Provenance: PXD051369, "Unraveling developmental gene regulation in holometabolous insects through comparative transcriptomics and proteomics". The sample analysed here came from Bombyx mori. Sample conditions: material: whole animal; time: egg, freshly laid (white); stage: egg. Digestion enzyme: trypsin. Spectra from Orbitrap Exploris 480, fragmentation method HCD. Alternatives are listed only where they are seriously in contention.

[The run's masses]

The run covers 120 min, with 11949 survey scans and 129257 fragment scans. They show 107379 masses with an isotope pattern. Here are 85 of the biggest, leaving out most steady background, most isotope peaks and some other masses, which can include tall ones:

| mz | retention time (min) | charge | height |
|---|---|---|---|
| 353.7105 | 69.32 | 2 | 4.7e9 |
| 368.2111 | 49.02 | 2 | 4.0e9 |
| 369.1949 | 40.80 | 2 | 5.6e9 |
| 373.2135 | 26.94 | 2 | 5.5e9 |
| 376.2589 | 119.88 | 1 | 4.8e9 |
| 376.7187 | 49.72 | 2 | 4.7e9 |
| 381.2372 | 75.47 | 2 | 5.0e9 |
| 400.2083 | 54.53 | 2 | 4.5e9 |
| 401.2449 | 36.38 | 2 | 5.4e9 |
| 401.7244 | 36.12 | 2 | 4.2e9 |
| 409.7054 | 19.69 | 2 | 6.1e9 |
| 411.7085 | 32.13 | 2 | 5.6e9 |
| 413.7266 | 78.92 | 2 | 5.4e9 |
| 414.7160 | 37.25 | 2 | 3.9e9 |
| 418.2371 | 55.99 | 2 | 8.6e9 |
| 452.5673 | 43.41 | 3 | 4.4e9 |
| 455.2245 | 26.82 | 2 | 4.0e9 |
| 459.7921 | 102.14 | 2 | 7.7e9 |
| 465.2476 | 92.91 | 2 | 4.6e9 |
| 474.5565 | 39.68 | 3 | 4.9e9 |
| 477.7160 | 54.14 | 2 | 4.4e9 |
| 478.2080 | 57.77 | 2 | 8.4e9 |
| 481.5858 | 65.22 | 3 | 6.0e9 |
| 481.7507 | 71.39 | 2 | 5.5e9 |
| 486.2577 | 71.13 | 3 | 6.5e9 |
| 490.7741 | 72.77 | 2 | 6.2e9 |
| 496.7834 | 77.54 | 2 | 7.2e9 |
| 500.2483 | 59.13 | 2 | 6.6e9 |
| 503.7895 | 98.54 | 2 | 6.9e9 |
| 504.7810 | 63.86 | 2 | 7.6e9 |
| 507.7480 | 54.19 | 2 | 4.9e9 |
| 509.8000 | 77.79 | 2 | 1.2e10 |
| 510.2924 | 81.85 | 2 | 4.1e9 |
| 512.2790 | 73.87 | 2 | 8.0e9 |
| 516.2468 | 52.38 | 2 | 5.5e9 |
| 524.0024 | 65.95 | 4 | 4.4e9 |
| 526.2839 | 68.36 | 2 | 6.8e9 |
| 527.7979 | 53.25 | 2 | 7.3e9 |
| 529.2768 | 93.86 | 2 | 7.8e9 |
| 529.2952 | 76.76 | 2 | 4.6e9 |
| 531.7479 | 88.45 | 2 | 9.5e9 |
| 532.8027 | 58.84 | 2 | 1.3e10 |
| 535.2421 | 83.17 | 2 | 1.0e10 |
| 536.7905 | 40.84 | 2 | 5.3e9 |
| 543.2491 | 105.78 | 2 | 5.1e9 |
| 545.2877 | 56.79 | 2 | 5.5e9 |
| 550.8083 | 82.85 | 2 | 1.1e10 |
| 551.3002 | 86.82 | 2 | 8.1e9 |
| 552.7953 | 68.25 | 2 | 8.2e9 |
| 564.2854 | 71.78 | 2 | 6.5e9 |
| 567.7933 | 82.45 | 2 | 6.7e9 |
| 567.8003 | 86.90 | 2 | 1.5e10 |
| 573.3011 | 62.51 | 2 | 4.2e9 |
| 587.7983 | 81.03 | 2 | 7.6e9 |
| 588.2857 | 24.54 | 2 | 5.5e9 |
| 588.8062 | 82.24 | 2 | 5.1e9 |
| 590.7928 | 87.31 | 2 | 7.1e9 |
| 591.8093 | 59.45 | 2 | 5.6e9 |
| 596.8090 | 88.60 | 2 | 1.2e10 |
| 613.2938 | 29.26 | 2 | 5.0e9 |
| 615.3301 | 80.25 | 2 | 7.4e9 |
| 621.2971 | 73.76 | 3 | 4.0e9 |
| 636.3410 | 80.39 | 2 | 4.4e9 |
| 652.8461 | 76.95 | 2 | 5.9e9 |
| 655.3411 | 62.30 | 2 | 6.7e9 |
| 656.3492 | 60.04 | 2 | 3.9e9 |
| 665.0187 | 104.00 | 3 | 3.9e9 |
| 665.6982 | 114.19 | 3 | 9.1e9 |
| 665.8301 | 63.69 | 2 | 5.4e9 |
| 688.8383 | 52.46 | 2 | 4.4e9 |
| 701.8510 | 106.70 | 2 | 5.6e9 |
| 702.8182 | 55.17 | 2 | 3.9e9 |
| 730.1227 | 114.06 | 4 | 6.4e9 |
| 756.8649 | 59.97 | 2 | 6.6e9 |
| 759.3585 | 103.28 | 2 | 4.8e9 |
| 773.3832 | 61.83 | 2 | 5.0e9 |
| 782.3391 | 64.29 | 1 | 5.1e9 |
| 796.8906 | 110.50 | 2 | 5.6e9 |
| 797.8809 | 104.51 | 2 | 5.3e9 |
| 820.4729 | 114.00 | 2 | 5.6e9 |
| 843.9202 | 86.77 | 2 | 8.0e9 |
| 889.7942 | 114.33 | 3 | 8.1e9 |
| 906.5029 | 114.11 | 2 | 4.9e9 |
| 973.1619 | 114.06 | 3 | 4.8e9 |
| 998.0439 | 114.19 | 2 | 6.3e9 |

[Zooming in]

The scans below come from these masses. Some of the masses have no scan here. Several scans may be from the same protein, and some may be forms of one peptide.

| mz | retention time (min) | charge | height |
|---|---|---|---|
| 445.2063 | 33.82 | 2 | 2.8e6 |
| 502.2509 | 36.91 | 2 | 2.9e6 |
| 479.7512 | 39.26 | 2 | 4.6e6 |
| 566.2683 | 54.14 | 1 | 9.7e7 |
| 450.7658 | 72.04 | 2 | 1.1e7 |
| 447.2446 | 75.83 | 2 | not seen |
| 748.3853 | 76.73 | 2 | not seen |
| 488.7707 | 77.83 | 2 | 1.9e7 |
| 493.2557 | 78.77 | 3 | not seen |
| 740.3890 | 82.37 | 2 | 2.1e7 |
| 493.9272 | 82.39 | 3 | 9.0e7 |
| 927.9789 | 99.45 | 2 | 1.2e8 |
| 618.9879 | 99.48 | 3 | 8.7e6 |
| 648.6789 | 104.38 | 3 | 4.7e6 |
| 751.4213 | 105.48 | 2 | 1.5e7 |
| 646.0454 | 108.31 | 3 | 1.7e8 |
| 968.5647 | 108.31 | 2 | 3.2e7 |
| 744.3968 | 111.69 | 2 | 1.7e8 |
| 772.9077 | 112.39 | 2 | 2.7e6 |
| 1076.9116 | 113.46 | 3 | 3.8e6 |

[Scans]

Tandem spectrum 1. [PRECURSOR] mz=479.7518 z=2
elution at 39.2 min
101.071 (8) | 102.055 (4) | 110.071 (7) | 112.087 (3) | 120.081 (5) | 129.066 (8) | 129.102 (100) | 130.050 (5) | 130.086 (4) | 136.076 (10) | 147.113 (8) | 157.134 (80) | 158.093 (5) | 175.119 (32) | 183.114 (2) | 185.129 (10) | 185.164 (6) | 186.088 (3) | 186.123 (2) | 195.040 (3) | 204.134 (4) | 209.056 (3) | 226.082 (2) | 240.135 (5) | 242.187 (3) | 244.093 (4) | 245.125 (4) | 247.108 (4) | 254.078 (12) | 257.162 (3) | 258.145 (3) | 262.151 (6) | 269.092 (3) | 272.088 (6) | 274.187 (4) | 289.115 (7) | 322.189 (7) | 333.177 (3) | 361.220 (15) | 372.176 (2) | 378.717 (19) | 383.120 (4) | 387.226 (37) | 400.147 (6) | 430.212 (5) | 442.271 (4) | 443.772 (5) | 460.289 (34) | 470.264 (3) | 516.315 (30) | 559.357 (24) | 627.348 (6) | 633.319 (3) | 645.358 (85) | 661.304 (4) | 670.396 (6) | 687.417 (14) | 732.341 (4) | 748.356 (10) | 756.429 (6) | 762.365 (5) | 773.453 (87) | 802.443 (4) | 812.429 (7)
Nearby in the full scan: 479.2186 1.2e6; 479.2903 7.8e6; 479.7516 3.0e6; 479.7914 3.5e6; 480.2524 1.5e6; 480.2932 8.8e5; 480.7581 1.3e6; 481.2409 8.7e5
Ion assignments: 175.119 y1; 262.151 y2; 361.220 y3; 460.289 y4; 559.357 y5; 687.417 y6; 802.443 y7; 272.088 b2; 400.147 b3; 158.093 y1-17; 245.125 y2-17; 254.078 b2-18; 383.120 b3-17; 129.066 a1; 244.093 a2; 101.071 Imm-Q; 112.087 Imm-R-17
Putative IDs:
1. (+42.01)-NDQVVVSR (0.85)
2. none of these (0.15)
Protein: Antichymotrypsin-1 (Q03383)

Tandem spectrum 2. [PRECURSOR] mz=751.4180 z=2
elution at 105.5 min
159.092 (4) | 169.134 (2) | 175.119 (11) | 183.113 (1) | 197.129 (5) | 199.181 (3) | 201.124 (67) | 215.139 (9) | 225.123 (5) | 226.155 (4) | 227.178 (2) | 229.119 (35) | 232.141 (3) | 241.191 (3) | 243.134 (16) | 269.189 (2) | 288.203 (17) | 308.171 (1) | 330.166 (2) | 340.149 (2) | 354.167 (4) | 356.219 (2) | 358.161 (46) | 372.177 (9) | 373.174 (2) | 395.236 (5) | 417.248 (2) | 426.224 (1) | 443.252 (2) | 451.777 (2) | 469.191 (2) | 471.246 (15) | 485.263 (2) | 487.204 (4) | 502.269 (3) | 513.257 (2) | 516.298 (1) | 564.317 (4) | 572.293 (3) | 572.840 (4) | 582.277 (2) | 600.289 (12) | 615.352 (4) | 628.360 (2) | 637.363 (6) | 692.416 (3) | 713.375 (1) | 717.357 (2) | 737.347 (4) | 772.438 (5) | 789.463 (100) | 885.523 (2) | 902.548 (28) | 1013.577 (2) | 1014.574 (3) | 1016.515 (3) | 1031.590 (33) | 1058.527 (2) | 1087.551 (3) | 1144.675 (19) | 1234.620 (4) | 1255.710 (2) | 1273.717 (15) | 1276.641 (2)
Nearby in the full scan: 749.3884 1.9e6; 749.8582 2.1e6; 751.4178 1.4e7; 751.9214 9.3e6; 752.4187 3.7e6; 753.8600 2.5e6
Ion assignments: 175.119 y1; 288.203 y2; 417.248 y3; 564.317 y4; 692.416 y5; 789.463 y6; 395.236 y6^2+; 902.548 y7; 451.777 y7^2+; 1031.590 y8; 516.298 y8^2+; 1144.675 y9; 572.840 y9^2+; 1273.717 y10; 637.363 y10^2+; 229.119 b2; 358.161 b3; 471.246 b4; 600.289 b5; 713.375 b6; 772.438 y6-17; 885.523 y7-17; 1013.577 y8-18; 1255.710 y10-18; 628.360 y10-18^2+; 340.149 b3-18; 582.277 b5-18; 201.124 a2; 330.166 a3; 443.252 a4; 572.293 a5; 215.139 int(IE-28); 225.123 int(IE-18); 226.155 int(PK); 243.134 int(IE); 354.167 int(ELE-18); 356.219 int(IEL); 372.177 int(ELE); 485.263 int(IELE); 502.269 int(PKFE); 615.352 int(PKFEI); 1014.574 y8-18 isotope
Putative IDs:
1. DIELEIPKFEIR (0.99)
Protein: Antichymotrypsin-1 (Q03383)

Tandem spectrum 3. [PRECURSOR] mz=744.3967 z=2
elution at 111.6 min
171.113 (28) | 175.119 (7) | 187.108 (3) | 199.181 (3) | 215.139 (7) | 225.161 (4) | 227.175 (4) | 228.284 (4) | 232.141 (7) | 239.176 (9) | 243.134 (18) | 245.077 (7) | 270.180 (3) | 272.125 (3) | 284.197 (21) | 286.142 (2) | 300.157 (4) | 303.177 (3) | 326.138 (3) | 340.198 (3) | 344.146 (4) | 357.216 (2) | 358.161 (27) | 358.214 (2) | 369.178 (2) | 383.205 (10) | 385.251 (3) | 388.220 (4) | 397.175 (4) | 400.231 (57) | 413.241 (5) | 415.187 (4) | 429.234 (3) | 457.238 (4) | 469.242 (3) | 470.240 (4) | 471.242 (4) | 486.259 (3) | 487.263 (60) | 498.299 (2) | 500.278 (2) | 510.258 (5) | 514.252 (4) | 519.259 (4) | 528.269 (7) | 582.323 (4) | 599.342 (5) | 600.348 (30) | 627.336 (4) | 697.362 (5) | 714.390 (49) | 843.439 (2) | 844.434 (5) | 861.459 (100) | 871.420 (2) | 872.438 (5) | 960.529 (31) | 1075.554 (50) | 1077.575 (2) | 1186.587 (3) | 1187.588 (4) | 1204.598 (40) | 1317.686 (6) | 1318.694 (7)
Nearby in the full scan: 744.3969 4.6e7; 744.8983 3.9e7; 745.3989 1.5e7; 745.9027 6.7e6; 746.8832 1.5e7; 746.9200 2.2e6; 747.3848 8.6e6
Ion assignments: 175.119 y1; 232.141 y2; 303.177 y3; 400.231 y4; 487.263 y5; 600.348 y6; 714.390 y7; 861.459 y8; 960.529 y9; 1075.554 y10; 1204.598 y11; 1317.686 y12; 171.113 b2; 284.197 b3; 413.241 b4; 528.269 b5; 627.336 b6; 383.205 y4-17; 470.240 y5-17; 697.362 y7-17; 844.434 y8-17; 1186.587 y11-18; 510.258 b5-18; 871.420 b8-17; 599.342 a6; 199.181 int(LL-28); 215.139 int(LE-28); 227.175 int(LL); 243.134 int(LE); 245.077 int(ED); 326.138 int(EDV-18); 344.146 int(EDV); 358.161 int(LED); 1318.694 y12 isotope
Putative IDs:
1. GLLEDVFNLSPAGR (0.99)
Protein: Antichymotrypsin-1 (Q03383)

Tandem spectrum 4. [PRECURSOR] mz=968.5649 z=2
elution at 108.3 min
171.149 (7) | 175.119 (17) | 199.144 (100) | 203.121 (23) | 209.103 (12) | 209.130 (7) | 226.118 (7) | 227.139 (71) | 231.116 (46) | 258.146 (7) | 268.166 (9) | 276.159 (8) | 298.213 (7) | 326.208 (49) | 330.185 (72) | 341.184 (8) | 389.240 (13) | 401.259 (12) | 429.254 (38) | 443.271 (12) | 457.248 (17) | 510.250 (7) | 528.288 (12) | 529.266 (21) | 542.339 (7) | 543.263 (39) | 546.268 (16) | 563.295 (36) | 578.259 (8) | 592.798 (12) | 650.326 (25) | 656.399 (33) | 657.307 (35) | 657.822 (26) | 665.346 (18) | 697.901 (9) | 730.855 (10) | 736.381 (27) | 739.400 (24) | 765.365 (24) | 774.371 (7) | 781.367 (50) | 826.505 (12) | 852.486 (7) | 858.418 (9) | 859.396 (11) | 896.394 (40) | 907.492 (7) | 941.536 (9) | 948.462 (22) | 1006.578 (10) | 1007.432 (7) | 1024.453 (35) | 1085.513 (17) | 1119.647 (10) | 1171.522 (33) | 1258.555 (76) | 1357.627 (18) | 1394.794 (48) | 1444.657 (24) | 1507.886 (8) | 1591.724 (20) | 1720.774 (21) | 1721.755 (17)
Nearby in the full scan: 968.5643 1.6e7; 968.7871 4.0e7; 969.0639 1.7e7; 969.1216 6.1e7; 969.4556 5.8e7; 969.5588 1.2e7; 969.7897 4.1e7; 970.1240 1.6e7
Ion assignments: 276.159 y2; 389.240 y3; 656.399 y6; 826.505 y8; 941.536 y9; 1394.794 y13; 697.901 y13^2+; 1507.886 y14; 231.116 b2; 330.185 b3; 429.254 b4; 542.339 b5; 258.146 y2-18; 203.121 a2; 401.259 a4; 268.166 int(GLP); 298.213 int(VVV); 341.184 int(PDK)
Putative IDs:
1. MVVVLPDKIDGLPAVLEK (0.99)
Protein: Antichymotrypsin-1 (Q03383)

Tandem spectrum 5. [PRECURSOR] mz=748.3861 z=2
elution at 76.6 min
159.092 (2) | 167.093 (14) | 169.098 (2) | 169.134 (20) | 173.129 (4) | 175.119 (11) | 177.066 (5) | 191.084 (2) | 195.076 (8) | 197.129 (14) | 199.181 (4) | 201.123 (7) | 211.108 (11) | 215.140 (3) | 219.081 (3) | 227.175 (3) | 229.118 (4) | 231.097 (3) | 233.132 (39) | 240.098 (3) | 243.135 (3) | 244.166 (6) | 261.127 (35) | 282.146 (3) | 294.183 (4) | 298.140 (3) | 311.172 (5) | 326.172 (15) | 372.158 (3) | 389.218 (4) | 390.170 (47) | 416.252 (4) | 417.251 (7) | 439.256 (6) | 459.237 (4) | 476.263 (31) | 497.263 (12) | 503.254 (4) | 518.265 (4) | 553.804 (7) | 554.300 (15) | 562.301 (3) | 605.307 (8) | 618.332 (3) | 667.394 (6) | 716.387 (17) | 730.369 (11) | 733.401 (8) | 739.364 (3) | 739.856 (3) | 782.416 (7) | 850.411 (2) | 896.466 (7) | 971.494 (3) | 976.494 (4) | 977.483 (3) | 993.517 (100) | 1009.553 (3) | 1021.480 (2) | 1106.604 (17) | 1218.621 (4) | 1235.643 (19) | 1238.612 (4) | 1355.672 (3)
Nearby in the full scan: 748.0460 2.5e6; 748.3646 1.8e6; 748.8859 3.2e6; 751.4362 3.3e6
Ion assignments: 175.119 y1; 476.263 y4; 605.307 y5; 733.401 y6; 896.466 y7; 993.517 y8; 497.263 y8^2+; 1106.604 y9; 553.804 y9^2+; 1235.643 y10; 618.332 y10^2+; 261.127 b2; 390.170 b3; 503.254 b4; 459.237 y4-17; 976.494 y8-17; 1218.621 y10-17; 197.129 b2-64; 326.172 b3-64; 372.158 b3-18; 439.256 b4-64; 233.132 a2; 716.387 prec-64^2+; 215.140 int(IE-28); 243.135 int(IE); 389.218 int(PYK); 518.265 int(PYKE)
Putative IDs:
1. M(+15.99)IELPYKEPGFR (0.99)
Protein: Antichymotrypsin-1 (Q03383)

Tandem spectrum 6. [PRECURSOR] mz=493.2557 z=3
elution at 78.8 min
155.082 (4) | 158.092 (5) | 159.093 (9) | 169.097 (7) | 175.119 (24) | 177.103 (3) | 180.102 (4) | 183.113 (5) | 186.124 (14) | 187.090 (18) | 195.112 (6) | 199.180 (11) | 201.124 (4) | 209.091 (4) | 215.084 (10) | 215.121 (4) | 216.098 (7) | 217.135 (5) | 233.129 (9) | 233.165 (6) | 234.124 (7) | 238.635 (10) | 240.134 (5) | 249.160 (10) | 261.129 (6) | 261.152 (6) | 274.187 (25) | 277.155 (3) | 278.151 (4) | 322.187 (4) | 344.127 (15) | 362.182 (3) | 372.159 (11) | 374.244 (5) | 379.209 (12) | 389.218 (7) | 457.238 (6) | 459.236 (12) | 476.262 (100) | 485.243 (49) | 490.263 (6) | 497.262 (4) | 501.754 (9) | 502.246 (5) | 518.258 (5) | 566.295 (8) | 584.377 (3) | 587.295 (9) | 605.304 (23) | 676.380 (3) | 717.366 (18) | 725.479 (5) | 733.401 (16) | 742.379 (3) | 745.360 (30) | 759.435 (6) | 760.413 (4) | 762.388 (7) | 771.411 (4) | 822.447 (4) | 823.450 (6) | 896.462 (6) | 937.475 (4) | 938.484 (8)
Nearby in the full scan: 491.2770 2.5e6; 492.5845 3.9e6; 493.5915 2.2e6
Relative to scan 5, the neutral mass is about 18.01 Da lighter. Shared peaks include scan 5's b2, y1, y4, y5, y6, y7 and y8^2+. Moved by the same mass: scan 5's b3 to 372.159, b4 to 485.243.
Ion assignments: 175.119 y1; 322.187 y2; 379.209 y3; 476.262 y4; 238.635 y4^2+; 605.304 y5; 733.401 y6; 896.462 y7; 497.262 y8^2+; 261.129 b2; 372.159 b3; 485.243 b4; 745.360 b6; 501.754 b8^2+; 158.092 y1-17; 362.182 y3-17; 459.236 y4-17; 587.295 y5-18; 233.129 a2; 717.366 a6; 155.082 int(PG); 389.218 int(PYK); 518.258 int(PYKE)
Putative IDs:
1. M(+15.99)IE(-18.01)LPYKEPGFR (0.90)
Protein: Antichymotrypsin-1 (Q03383)

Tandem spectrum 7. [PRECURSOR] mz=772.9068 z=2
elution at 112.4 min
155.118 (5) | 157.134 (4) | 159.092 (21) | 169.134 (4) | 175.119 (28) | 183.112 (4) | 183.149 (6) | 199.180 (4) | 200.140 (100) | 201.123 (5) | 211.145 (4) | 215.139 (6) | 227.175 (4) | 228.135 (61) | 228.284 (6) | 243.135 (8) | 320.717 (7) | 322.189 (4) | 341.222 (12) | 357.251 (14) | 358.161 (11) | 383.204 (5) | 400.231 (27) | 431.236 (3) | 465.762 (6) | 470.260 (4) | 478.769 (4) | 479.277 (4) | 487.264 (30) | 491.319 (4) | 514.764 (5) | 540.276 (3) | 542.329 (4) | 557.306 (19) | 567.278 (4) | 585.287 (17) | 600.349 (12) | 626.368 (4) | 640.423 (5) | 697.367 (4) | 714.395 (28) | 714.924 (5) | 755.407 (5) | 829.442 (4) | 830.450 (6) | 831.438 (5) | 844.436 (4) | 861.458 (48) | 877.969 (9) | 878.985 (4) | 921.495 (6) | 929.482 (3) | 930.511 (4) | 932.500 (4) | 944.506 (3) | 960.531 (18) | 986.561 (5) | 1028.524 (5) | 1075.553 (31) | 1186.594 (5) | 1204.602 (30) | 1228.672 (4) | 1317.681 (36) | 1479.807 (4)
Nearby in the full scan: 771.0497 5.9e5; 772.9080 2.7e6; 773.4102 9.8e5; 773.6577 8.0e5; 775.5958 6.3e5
Compared with scan 3, this peptide measures about 57.02 Da heavier. Recurring here: scan 3's y5, y6, y7, y8, y9, y10, y11 and y12. Shifted by that mass: scan 3's b2 to 228.135, b3 to 341.222, b4 to 470.260, b5 to 585.287.
Ion assignments: 175.119 y1; 400.231 y4; 487.264 y5; 600.349 y6; 714.395 y7; 861.458 y8; 431.236 y8^2+; 960.531 y9; 1075.553 y10; 1204.602 y11; 1317.681 y12; 228.135 b2; 341.222 b3; 470.260 b4; 585.287 b5; 831.438 b7; 383.204 y4-17; 697.367 y7-17; 844.436 y8-17; 1186.594 y11-18; 567.278 b5-18; 200.140 a2; 183.112 int(LS-18); 199.180 int(LL-28); 201.123 int(LS); 215.139 int(LE-28); 227.175 int(LL); 243.135 int(LE); 358.161 int(LED)
Putative IDs:
1. (+57.02)-GLLEDVFNLSPAGR (0.70)
2. none of these (0.30)
Protein: Antichymotrypsin-1 (Q03383), if the peptide is right

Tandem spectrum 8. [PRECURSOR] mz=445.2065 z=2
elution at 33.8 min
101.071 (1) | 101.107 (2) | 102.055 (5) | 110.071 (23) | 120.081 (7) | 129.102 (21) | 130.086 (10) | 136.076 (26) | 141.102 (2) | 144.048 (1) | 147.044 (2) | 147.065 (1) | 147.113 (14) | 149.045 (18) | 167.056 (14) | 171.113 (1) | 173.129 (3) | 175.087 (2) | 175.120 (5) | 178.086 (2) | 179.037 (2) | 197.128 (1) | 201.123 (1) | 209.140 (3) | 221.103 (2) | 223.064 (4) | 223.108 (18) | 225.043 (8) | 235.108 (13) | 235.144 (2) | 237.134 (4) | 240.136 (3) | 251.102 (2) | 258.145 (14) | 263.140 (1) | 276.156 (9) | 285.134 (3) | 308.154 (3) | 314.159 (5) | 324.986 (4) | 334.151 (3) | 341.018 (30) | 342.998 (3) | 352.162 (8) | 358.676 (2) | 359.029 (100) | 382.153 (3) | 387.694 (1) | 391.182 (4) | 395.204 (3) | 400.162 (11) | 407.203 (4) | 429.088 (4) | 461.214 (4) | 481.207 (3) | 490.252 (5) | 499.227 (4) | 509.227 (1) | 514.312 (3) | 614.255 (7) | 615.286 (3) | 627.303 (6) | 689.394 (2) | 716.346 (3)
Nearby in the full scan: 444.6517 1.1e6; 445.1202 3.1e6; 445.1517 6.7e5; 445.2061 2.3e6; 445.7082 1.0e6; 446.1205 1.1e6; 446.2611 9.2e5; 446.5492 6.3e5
Ion assignments: 147.113 y1; 276.156 y2; 391.182 y3; 490.252 y4; 627.303 y5; 314.159 y5^2+; 387.694 y6^2+; 400.162 b3; 499.227 b4; 614.255 b5; 129.102 y1-18; 130.086 y1-17; 258.145 y2-18; 382.153 b3-18; 235.108 a2; 352.162 int(HVD); 481.207 int(HVDE); 101.107 Imm-K; 102.055 Imm-E; 110.071 Imm-H; 120.081 Imm-F
Putative IDs:
1. DFHVDEK (0.99)
Protein: Antichymotrypsin-1 (Q03383)

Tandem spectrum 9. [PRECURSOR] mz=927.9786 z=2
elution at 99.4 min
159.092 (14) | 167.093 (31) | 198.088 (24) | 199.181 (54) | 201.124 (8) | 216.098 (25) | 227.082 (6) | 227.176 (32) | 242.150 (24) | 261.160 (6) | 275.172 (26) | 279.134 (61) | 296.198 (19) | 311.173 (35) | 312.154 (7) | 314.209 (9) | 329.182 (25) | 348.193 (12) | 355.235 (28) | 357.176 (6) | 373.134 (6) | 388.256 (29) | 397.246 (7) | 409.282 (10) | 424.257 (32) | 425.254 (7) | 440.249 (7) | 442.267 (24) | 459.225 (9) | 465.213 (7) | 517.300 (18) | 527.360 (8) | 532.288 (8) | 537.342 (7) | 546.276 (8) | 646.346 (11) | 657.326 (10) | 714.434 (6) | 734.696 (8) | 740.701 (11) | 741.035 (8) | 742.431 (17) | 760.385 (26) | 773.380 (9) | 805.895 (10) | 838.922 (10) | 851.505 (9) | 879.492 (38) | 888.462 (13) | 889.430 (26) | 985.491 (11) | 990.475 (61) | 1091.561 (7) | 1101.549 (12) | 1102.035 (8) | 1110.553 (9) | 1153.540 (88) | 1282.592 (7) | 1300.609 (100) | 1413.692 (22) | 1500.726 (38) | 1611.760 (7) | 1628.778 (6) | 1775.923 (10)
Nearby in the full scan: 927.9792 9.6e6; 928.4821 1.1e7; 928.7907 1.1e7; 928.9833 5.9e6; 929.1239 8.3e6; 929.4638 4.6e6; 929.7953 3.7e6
Ion assignments: 275.172 y3; 388.256 y4; 517.300 y5; 646.346 y6; 760.385 y7; 889.430 y8; 990.475 y9; 1153.540 y10; 1300.609 y11; 1413.692 y12; 1500.726 y13; 1628.778 y14; 227.176 b2; 355.235 b3; 442.267 b4; 201.124 y2-17; 1282.592 y11-18; 1611.760 y14-17; 805.895 y14-18^2+; 424.257 b4-18; 537.342 b5-18; 199.181 a2; 198.088 int(QS-18); 216.098 int(QS); 242.150 int(LQ); 261.160 int(LF); 311.173 int(LQS-18); 329.182 int(LQS); 348.193 int(SLF); 373.134 int(ENE)
Putative IDs:
1. LLQSLFYTENEELGAK (0.99)
Protein: Antichymotrypsin-1 (Q03383)

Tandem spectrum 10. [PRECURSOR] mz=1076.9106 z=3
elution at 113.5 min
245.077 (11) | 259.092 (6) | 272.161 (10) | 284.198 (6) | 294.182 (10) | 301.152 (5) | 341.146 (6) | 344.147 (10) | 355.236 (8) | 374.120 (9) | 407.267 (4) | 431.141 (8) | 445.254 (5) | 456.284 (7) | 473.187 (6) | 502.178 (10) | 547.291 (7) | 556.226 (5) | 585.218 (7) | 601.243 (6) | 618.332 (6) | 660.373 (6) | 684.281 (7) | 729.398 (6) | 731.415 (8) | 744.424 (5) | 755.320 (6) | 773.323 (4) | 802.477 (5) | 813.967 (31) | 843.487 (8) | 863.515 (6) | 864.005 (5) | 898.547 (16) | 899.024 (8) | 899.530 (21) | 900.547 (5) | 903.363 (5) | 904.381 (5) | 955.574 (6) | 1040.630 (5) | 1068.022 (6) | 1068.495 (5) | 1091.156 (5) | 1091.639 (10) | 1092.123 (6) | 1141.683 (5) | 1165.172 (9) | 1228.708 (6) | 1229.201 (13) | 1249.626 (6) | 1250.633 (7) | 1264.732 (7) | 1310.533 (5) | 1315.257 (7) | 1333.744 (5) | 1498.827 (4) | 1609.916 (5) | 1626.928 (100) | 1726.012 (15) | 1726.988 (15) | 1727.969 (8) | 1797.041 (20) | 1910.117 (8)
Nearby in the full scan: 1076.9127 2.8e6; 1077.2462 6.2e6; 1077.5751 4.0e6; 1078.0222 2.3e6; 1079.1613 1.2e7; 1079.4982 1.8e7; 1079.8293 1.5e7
Ion assignments: 294.182 y2; 407.267 y3; 898.547 y8; 1141.683 y10; 1626.928 y15; 813.967 y15^2+; 1726.012 y16; 863.515 y16^2+; 1797.041 y17; 899.024 y17^2+; 1910.117 y18; 955.574 y18^2+; 1040.630 y20^2+; 1091.156 y21^2+; 1228.708 y24^2+; 344.147 b3; 473.187 b4; 601.243 b6; 773.323 b8; 1609.916 y15-17; 1498.827 y30-18^2+; 684.281 b7-18; 755.320 b8-18; 245.077 int(DE); 272.161 int(TGL); 284.198 int(GLI); 301.152 int(GATA); 355.236 int(GLIA); 374.120 int(DEE); 431.141 int(DEEG); 1229.201 y24^2+ isotope
Putative IDs:
1. VDEEGATAGAFTGLIAVPTSSLSRPPPSLLFK (0.90)
Protein: Antichymotrypsin-1 (Q03383)

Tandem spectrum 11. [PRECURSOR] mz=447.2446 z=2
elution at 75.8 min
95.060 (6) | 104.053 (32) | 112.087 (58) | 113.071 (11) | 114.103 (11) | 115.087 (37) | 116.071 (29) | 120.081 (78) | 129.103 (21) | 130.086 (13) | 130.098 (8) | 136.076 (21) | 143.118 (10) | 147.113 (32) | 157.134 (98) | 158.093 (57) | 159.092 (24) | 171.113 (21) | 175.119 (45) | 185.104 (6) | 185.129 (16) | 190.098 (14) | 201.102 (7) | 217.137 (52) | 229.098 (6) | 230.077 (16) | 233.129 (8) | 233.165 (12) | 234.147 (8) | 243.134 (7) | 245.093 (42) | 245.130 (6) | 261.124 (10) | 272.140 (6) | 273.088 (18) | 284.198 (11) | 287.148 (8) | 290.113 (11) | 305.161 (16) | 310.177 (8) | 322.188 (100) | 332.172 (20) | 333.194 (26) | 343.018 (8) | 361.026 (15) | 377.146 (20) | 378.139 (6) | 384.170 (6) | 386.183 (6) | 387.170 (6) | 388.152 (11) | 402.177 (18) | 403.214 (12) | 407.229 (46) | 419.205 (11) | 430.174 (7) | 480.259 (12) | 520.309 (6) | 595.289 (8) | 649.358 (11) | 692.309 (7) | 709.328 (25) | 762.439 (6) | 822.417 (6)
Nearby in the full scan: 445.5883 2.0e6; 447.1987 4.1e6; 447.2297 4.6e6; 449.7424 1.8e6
Ion assignments: 147.113 y1; 310.177 y2; 407.229 y3; 520.309 y4; 649.358 y5; 762.439 y6; 245.130 b2; 129.103 y1-18; 130.086 y1-17; 217.137 a2; 104.053 Imm-M; 136.076 Imm-Y
Putative IDs:
1. MIELPYK (0.99)
Protein: Antichymotrypsin-1 (Q03383)

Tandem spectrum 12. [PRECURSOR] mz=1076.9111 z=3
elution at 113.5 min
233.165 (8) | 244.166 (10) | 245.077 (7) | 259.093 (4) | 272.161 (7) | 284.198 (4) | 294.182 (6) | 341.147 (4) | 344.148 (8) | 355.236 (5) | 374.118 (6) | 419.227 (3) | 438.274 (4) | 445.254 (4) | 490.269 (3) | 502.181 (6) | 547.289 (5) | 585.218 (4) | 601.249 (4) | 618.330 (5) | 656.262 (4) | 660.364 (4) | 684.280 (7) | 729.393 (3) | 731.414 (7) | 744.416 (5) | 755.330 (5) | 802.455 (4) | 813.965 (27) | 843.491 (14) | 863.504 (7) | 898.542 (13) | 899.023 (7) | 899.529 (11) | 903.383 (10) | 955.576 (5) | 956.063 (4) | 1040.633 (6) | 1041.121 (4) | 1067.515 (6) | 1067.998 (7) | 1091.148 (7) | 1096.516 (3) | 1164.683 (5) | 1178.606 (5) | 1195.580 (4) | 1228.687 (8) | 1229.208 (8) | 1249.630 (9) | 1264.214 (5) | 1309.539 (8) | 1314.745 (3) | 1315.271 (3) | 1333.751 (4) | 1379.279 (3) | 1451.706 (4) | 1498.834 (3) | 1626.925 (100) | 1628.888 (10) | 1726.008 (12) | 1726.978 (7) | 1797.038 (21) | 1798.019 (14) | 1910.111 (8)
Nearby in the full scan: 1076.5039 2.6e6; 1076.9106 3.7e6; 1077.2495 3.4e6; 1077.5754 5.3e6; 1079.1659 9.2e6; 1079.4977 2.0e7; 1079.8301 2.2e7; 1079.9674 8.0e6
Same precursor as scan 10 and at about the same time. Shared peaks include scan 10's y16, y16^2+, y17, y17^2+, y18, y18^2+, y21^2+ and y24^2+.
Ion assignments: 294.182 y2; 898.542 y8; 1626.925 y15; 813.965 y15^2+; 1726.008 y16; 863.504 y16^2+; 1797.038 y17; 899.023 y17^2+; 1910.111 y18; 955.576 y18^2+; 1091.148 y21^2+; 1164.683 y22^2+; 1228.687 y24^2+; 1264.214 y25^2+; 1314.745 y26^2+; 344.148 b3; 601.249 b6; 1498.834 y30-18^2+; 684.280 b7-18; 755.330 b8-18; 245.077 int(DE); 259.093 int(EE); 272.161 int(TGL); 284.198 int(GLI); 355.236 int(GLIA); 374.118 int(DEE); 899.529 y17^2+ isotope
Putative IDs:
1. VDEEGATAGAFTGLIAVPTSSLSRPPPSLLFK (0.90)
Protein: Antichymotrypsin-1 (Q03383)

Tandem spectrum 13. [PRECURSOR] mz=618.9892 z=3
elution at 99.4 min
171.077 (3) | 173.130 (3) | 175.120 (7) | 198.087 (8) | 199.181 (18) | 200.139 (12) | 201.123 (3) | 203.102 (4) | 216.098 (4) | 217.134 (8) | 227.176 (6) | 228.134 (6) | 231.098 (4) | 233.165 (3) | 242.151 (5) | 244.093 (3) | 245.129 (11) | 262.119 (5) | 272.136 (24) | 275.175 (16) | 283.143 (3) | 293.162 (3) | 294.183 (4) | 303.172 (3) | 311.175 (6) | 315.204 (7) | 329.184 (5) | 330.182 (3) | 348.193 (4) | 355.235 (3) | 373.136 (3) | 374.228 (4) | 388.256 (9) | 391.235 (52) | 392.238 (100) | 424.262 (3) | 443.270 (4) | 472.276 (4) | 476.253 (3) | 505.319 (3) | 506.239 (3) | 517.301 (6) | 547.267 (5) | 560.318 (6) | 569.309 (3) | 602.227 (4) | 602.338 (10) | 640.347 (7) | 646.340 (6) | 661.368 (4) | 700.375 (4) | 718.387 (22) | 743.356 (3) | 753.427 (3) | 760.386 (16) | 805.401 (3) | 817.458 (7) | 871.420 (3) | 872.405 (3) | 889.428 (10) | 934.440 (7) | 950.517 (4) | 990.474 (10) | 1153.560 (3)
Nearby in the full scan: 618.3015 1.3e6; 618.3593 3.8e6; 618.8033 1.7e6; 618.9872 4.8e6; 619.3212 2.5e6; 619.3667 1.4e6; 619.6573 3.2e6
The same neutral mass as scan 9, at another charge and at about the same time. Shared peaks include that scan's b3, y3, y4, y5, y6, y7, y8 and y9.
Ion assignments: 275.175 y3; 388.256 y4; 517.301 y5; 646.340 y6; 760.386 y7; 889.428 y8; 990.474 y9; 227.176 b2; 355.235 b3; 200.139 y2-18; 201.123 y2-17; 743.356 y7-17; 872.405 y8-17; 199.181 a2; 242.151 int(LGA); 311.175 int(LQS-18); 329.184 int(LQS); 330.182 int(SLF-18); 348.193 int(SLF); 373.136 int(ENE); 476.253 int(QSLF)
Putative IDs:
1. LLQSLFYTENEELGAK (0.99)
Protein: Antichymotrypsin-1 (Q03383)

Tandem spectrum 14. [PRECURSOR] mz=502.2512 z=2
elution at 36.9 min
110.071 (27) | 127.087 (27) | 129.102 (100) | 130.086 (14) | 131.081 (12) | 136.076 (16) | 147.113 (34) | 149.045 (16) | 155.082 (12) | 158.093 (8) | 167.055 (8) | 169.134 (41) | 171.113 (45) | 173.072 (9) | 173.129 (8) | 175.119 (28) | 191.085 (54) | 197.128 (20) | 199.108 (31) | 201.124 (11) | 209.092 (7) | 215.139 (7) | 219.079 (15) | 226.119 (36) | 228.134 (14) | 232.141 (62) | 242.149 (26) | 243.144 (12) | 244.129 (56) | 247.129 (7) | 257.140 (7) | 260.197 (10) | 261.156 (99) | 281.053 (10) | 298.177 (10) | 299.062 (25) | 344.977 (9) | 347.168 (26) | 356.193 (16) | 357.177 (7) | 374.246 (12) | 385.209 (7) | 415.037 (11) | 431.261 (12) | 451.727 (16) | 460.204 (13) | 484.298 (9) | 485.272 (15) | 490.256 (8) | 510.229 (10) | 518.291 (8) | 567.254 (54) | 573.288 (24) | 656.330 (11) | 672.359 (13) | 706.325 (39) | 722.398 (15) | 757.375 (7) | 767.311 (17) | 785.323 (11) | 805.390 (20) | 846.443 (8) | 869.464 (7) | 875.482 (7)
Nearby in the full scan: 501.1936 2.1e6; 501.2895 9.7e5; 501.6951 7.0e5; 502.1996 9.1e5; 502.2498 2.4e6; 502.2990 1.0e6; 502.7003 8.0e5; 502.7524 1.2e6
Ion assignments: 247.129 y2; 490.256 y4; 706.325 y6; 805.390 y7; 451.727 y8^2+; 199.108 b2; 298.177 b3; 385.209 b4; 757.375 b7; 171.113 a2
Putative IDs:
1. TPVSEDKID (0.80)
2. none of these (0.20)
Protein: Antichymotrypsin-1 (Q03383), if the peptide is right

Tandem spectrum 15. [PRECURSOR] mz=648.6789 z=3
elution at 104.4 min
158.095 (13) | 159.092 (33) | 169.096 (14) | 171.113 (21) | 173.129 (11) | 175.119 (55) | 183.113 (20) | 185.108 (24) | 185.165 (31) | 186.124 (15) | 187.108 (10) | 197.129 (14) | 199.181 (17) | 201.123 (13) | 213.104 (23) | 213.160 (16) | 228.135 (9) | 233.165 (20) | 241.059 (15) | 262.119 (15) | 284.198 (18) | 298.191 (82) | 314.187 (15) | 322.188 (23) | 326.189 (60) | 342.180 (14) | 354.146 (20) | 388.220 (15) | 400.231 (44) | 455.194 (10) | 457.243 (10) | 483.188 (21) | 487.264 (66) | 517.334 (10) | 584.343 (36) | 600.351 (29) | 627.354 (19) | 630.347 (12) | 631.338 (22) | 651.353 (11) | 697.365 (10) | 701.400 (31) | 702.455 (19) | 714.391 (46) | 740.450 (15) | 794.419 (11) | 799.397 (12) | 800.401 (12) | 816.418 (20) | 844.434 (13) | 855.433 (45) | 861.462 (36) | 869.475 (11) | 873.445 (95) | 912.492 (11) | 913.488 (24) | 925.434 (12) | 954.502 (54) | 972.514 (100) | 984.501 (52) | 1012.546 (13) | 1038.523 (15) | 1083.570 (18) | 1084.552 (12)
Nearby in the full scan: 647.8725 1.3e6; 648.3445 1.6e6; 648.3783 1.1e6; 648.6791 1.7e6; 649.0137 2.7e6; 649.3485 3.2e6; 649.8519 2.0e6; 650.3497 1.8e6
Against scan 3, the neutral mass is about 456.24 Da heavier. The peaks in common include scan 3's y1, y4, y5, y6, y7 and y8. Shifted by that mass: that scan's b4 to 869.475 (b8 here), b5 to 984.501 (b9 here), b6 to 1083.570 (b10 here).
Ion assignments: 175.119 y1; 400.231 y4; 487.264 y5; 600.351 y6; 714.391 y7; 861.462 y8; 457.243 b4; 869.475 b8; 984.501 b9; 1083.570 b10; 158.095 y1-17; 697.365 y7-17; 844.434 y8-17; 972.514 prec^2+; 284.198 int(GLL)
Putative IDs:
1. AAEK(+57.02)GLLEDVFNLSPAGR (0.60)
2. (+57.02)-AAEKGLLEDVFNLSPAGR (0.10)
3. none of these (0.30)
The doubt is over which residue is modified.
Protein: Antichymotrypsin-1 (Q03383), if the peptide is right

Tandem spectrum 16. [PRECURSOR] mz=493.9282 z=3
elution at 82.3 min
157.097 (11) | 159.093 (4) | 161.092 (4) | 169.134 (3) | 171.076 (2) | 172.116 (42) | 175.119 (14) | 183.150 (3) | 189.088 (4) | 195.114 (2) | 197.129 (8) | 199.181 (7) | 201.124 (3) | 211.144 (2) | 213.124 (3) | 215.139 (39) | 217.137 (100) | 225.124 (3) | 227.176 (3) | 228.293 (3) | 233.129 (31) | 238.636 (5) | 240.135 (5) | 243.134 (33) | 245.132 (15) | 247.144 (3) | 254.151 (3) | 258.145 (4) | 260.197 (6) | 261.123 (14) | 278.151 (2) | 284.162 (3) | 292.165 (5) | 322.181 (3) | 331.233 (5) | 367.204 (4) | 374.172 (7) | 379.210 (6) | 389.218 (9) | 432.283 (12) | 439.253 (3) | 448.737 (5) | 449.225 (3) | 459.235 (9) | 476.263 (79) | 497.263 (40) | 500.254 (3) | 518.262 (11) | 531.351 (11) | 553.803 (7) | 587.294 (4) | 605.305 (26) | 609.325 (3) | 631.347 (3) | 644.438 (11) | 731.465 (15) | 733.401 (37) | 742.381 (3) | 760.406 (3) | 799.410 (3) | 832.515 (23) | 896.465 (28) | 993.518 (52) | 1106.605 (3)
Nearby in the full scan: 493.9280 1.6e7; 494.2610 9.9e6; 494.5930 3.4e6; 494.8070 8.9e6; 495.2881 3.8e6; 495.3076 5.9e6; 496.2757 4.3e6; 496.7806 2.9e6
Against scan 5, the neutral mass is about 15.99 Da lighter. Shared peaks include scan 5's y4, y5, y6, y7, y8, y8^2+, y9 and y9^2+. Shifted by that mass: scan 5's b2 to 245.132, b3 to 374.172.
Ion assignments: 175.119 y1; 379.210 y3; 476.263 y4; 238.636 y4^2+; 605.305 y5; 733.401 y6; 367.204 y6^2+; 896.465 y7; 448.737 y7^2+; 993.518 y8; 497.263 y8^2+; 1106.605 y9; 553.803 y9^2+; 245.132 b2; 374.172 b3; 459.235 y4-17; 587.294 y5-18; 609.325 y10-18^2+; 217.137 a2; 183.150 int(LP-28); 211.144 int(LP); 215.139 int(IE-28); 225.124 int(IE-18); 233.129 int(PY-28); 240.135 int(KE-18); 243.134 int(IE); 258.145 int(KE); 261.123 int(PY); 292.165 int(YK); 389.218 int(PYK); 518.262 int(PYKE)
Putative IDs:
1. MIELPYKEPGFR (0.99)
Protein: Antichymotrypsin-1 (Q03383)

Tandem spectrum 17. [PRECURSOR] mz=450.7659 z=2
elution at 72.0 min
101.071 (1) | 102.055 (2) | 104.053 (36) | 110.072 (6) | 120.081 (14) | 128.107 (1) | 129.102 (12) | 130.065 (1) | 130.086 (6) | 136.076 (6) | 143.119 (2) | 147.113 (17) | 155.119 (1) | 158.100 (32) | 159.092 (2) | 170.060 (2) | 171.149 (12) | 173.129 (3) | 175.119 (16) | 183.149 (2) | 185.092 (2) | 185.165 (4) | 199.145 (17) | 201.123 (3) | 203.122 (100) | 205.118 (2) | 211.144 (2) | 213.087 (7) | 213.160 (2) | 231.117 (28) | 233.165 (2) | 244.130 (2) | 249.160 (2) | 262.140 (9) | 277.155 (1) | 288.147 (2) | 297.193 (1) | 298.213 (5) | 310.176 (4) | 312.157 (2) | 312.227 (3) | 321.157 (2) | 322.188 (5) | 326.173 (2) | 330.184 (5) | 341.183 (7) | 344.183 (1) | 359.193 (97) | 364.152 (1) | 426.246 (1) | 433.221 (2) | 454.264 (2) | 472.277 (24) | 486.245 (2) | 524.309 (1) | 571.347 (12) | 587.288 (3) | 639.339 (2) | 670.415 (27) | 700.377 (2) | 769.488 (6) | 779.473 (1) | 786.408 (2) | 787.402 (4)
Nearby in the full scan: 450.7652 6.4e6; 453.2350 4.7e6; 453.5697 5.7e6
Against scan 4, this peptide measures about 1035.60 Da lighter. The peaks in common include scan 4's b2 and b3. Shifted by that mass: that scan's y13 to 359.193 (y3 here), y14 to 472.277 (y4 here).
Ion assignments: 147.113 y1; 262.140 y2; 359.193 y3; 472.277 y4; 571.347 y5; 670.415 y6; 769.488 y7; 231.117 b2; 330.184 b3; 129.102 y1-18; 130.086 y1-17; 244.130 y2-18; 341.183 y3-18; 454.264 y4-18; 203.122 a2; 171.149 int(VV-28); 183.149 int(LP-28); 185.092 int(PD-28); 185.165 int(VL-28); 199.145 int(VV); 211.144 int(LP); 213.087 int(PD); 213.160 int(VL); 298.213 int(VVV); 312.227 int(VVL); 326.173 int(LPD); 104.053 Imm-M
Putative IDs:
1. MVVVLPDK (0.99)
Protein: Antichymotrypsin-1 (Q03383)

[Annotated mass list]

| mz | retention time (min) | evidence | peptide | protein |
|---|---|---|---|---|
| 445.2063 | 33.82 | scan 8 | DFHVDEK | Antichymotrypsin-1 (Q03383) |
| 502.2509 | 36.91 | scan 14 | TPVSEDKID (uncertain) | Antichymotrypsin-1 (Q03383), if the peptide is right |
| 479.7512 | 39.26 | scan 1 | (+42.01)-NDQVVVSR | Antichymotrypsin-1 (Q03383) |
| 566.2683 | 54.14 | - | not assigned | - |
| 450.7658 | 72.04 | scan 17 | MVVVLPDK | Antichymotrypsin-1 (Q03383) |
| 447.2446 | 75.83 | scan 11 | MIELPYK | Antichymotrypsin-1 (Q03383) |
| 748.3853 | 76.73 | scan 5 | M(+15.99)IELPYKEPGFR | Antichymotrypsin-1 (Q03383) |
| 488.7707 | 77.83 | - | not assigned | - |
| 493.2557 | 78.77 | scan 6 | M(+15.99)IE(-18.01)LPYKEPGFR | Antichymotrypsin-1 (Q03383) |
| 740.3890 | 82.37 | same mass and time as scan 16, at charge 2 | MIELPYKEPGFR | Antichymotrypsin-1 (Q03383) |
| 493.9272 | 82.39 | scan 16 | MIELPYKEPGFR | Antichymotrypsin-1 (Q03383) |
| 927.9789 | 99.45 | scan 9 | LLQSLFYTENEELGAK | Antichymotrypsin-1 (Q03383) |
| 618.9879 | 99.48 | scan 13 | LLQSLFYTENEELGAK | Antichymotrypsin-1 (Q03383) |
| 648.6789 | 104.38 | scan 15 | AAEK(+57.02)GLLEDVFNLSPAGR (uncertain) | Antichymotrypsin-1 (Q03383), if the peptide is right |
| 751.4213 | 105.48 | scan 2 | DIELEIPKFEIR | Antichymotrypsin-1 (Q03383) |
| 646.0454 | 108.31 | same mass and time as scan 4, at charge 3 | MVVVLPDKIDGLPAVLEK | Antichymotrypsin-1 (Q03383) |
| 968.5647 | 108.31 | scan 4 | MVVVLPDKIDGLPAVLEK | Antichymotrypsin-1 (Q03383) |
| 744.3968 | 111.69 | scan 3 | GLLEDVFNLSPAGR | Antichymotrypsin-1 (Q03383) |
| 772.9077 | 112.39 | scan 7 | (+57.02)-GLLEDVFNLSPAGR (uncertain) | Antichymotrypsin-1 (Q03383), if the peptide is right |
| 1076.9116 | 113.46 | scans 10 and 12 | VDEEGATAGAFTGLIAVPTSSLSRPPPSLLFK | Antichymotrypsin-1 (Q03383) |

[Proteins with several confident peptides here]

- Scans 1, 2, 3, 4, 5, 6, 8, 9, 10, 11, 12, 13, 16 and 17: 10 peptides of Antichymotrypsin-1 (Q03383). These scans cover residues 206-212, 222-267, 272-297, 325-332 and 341-372 of its 400 residues. Scans 7, 14 and 15 may belong here too.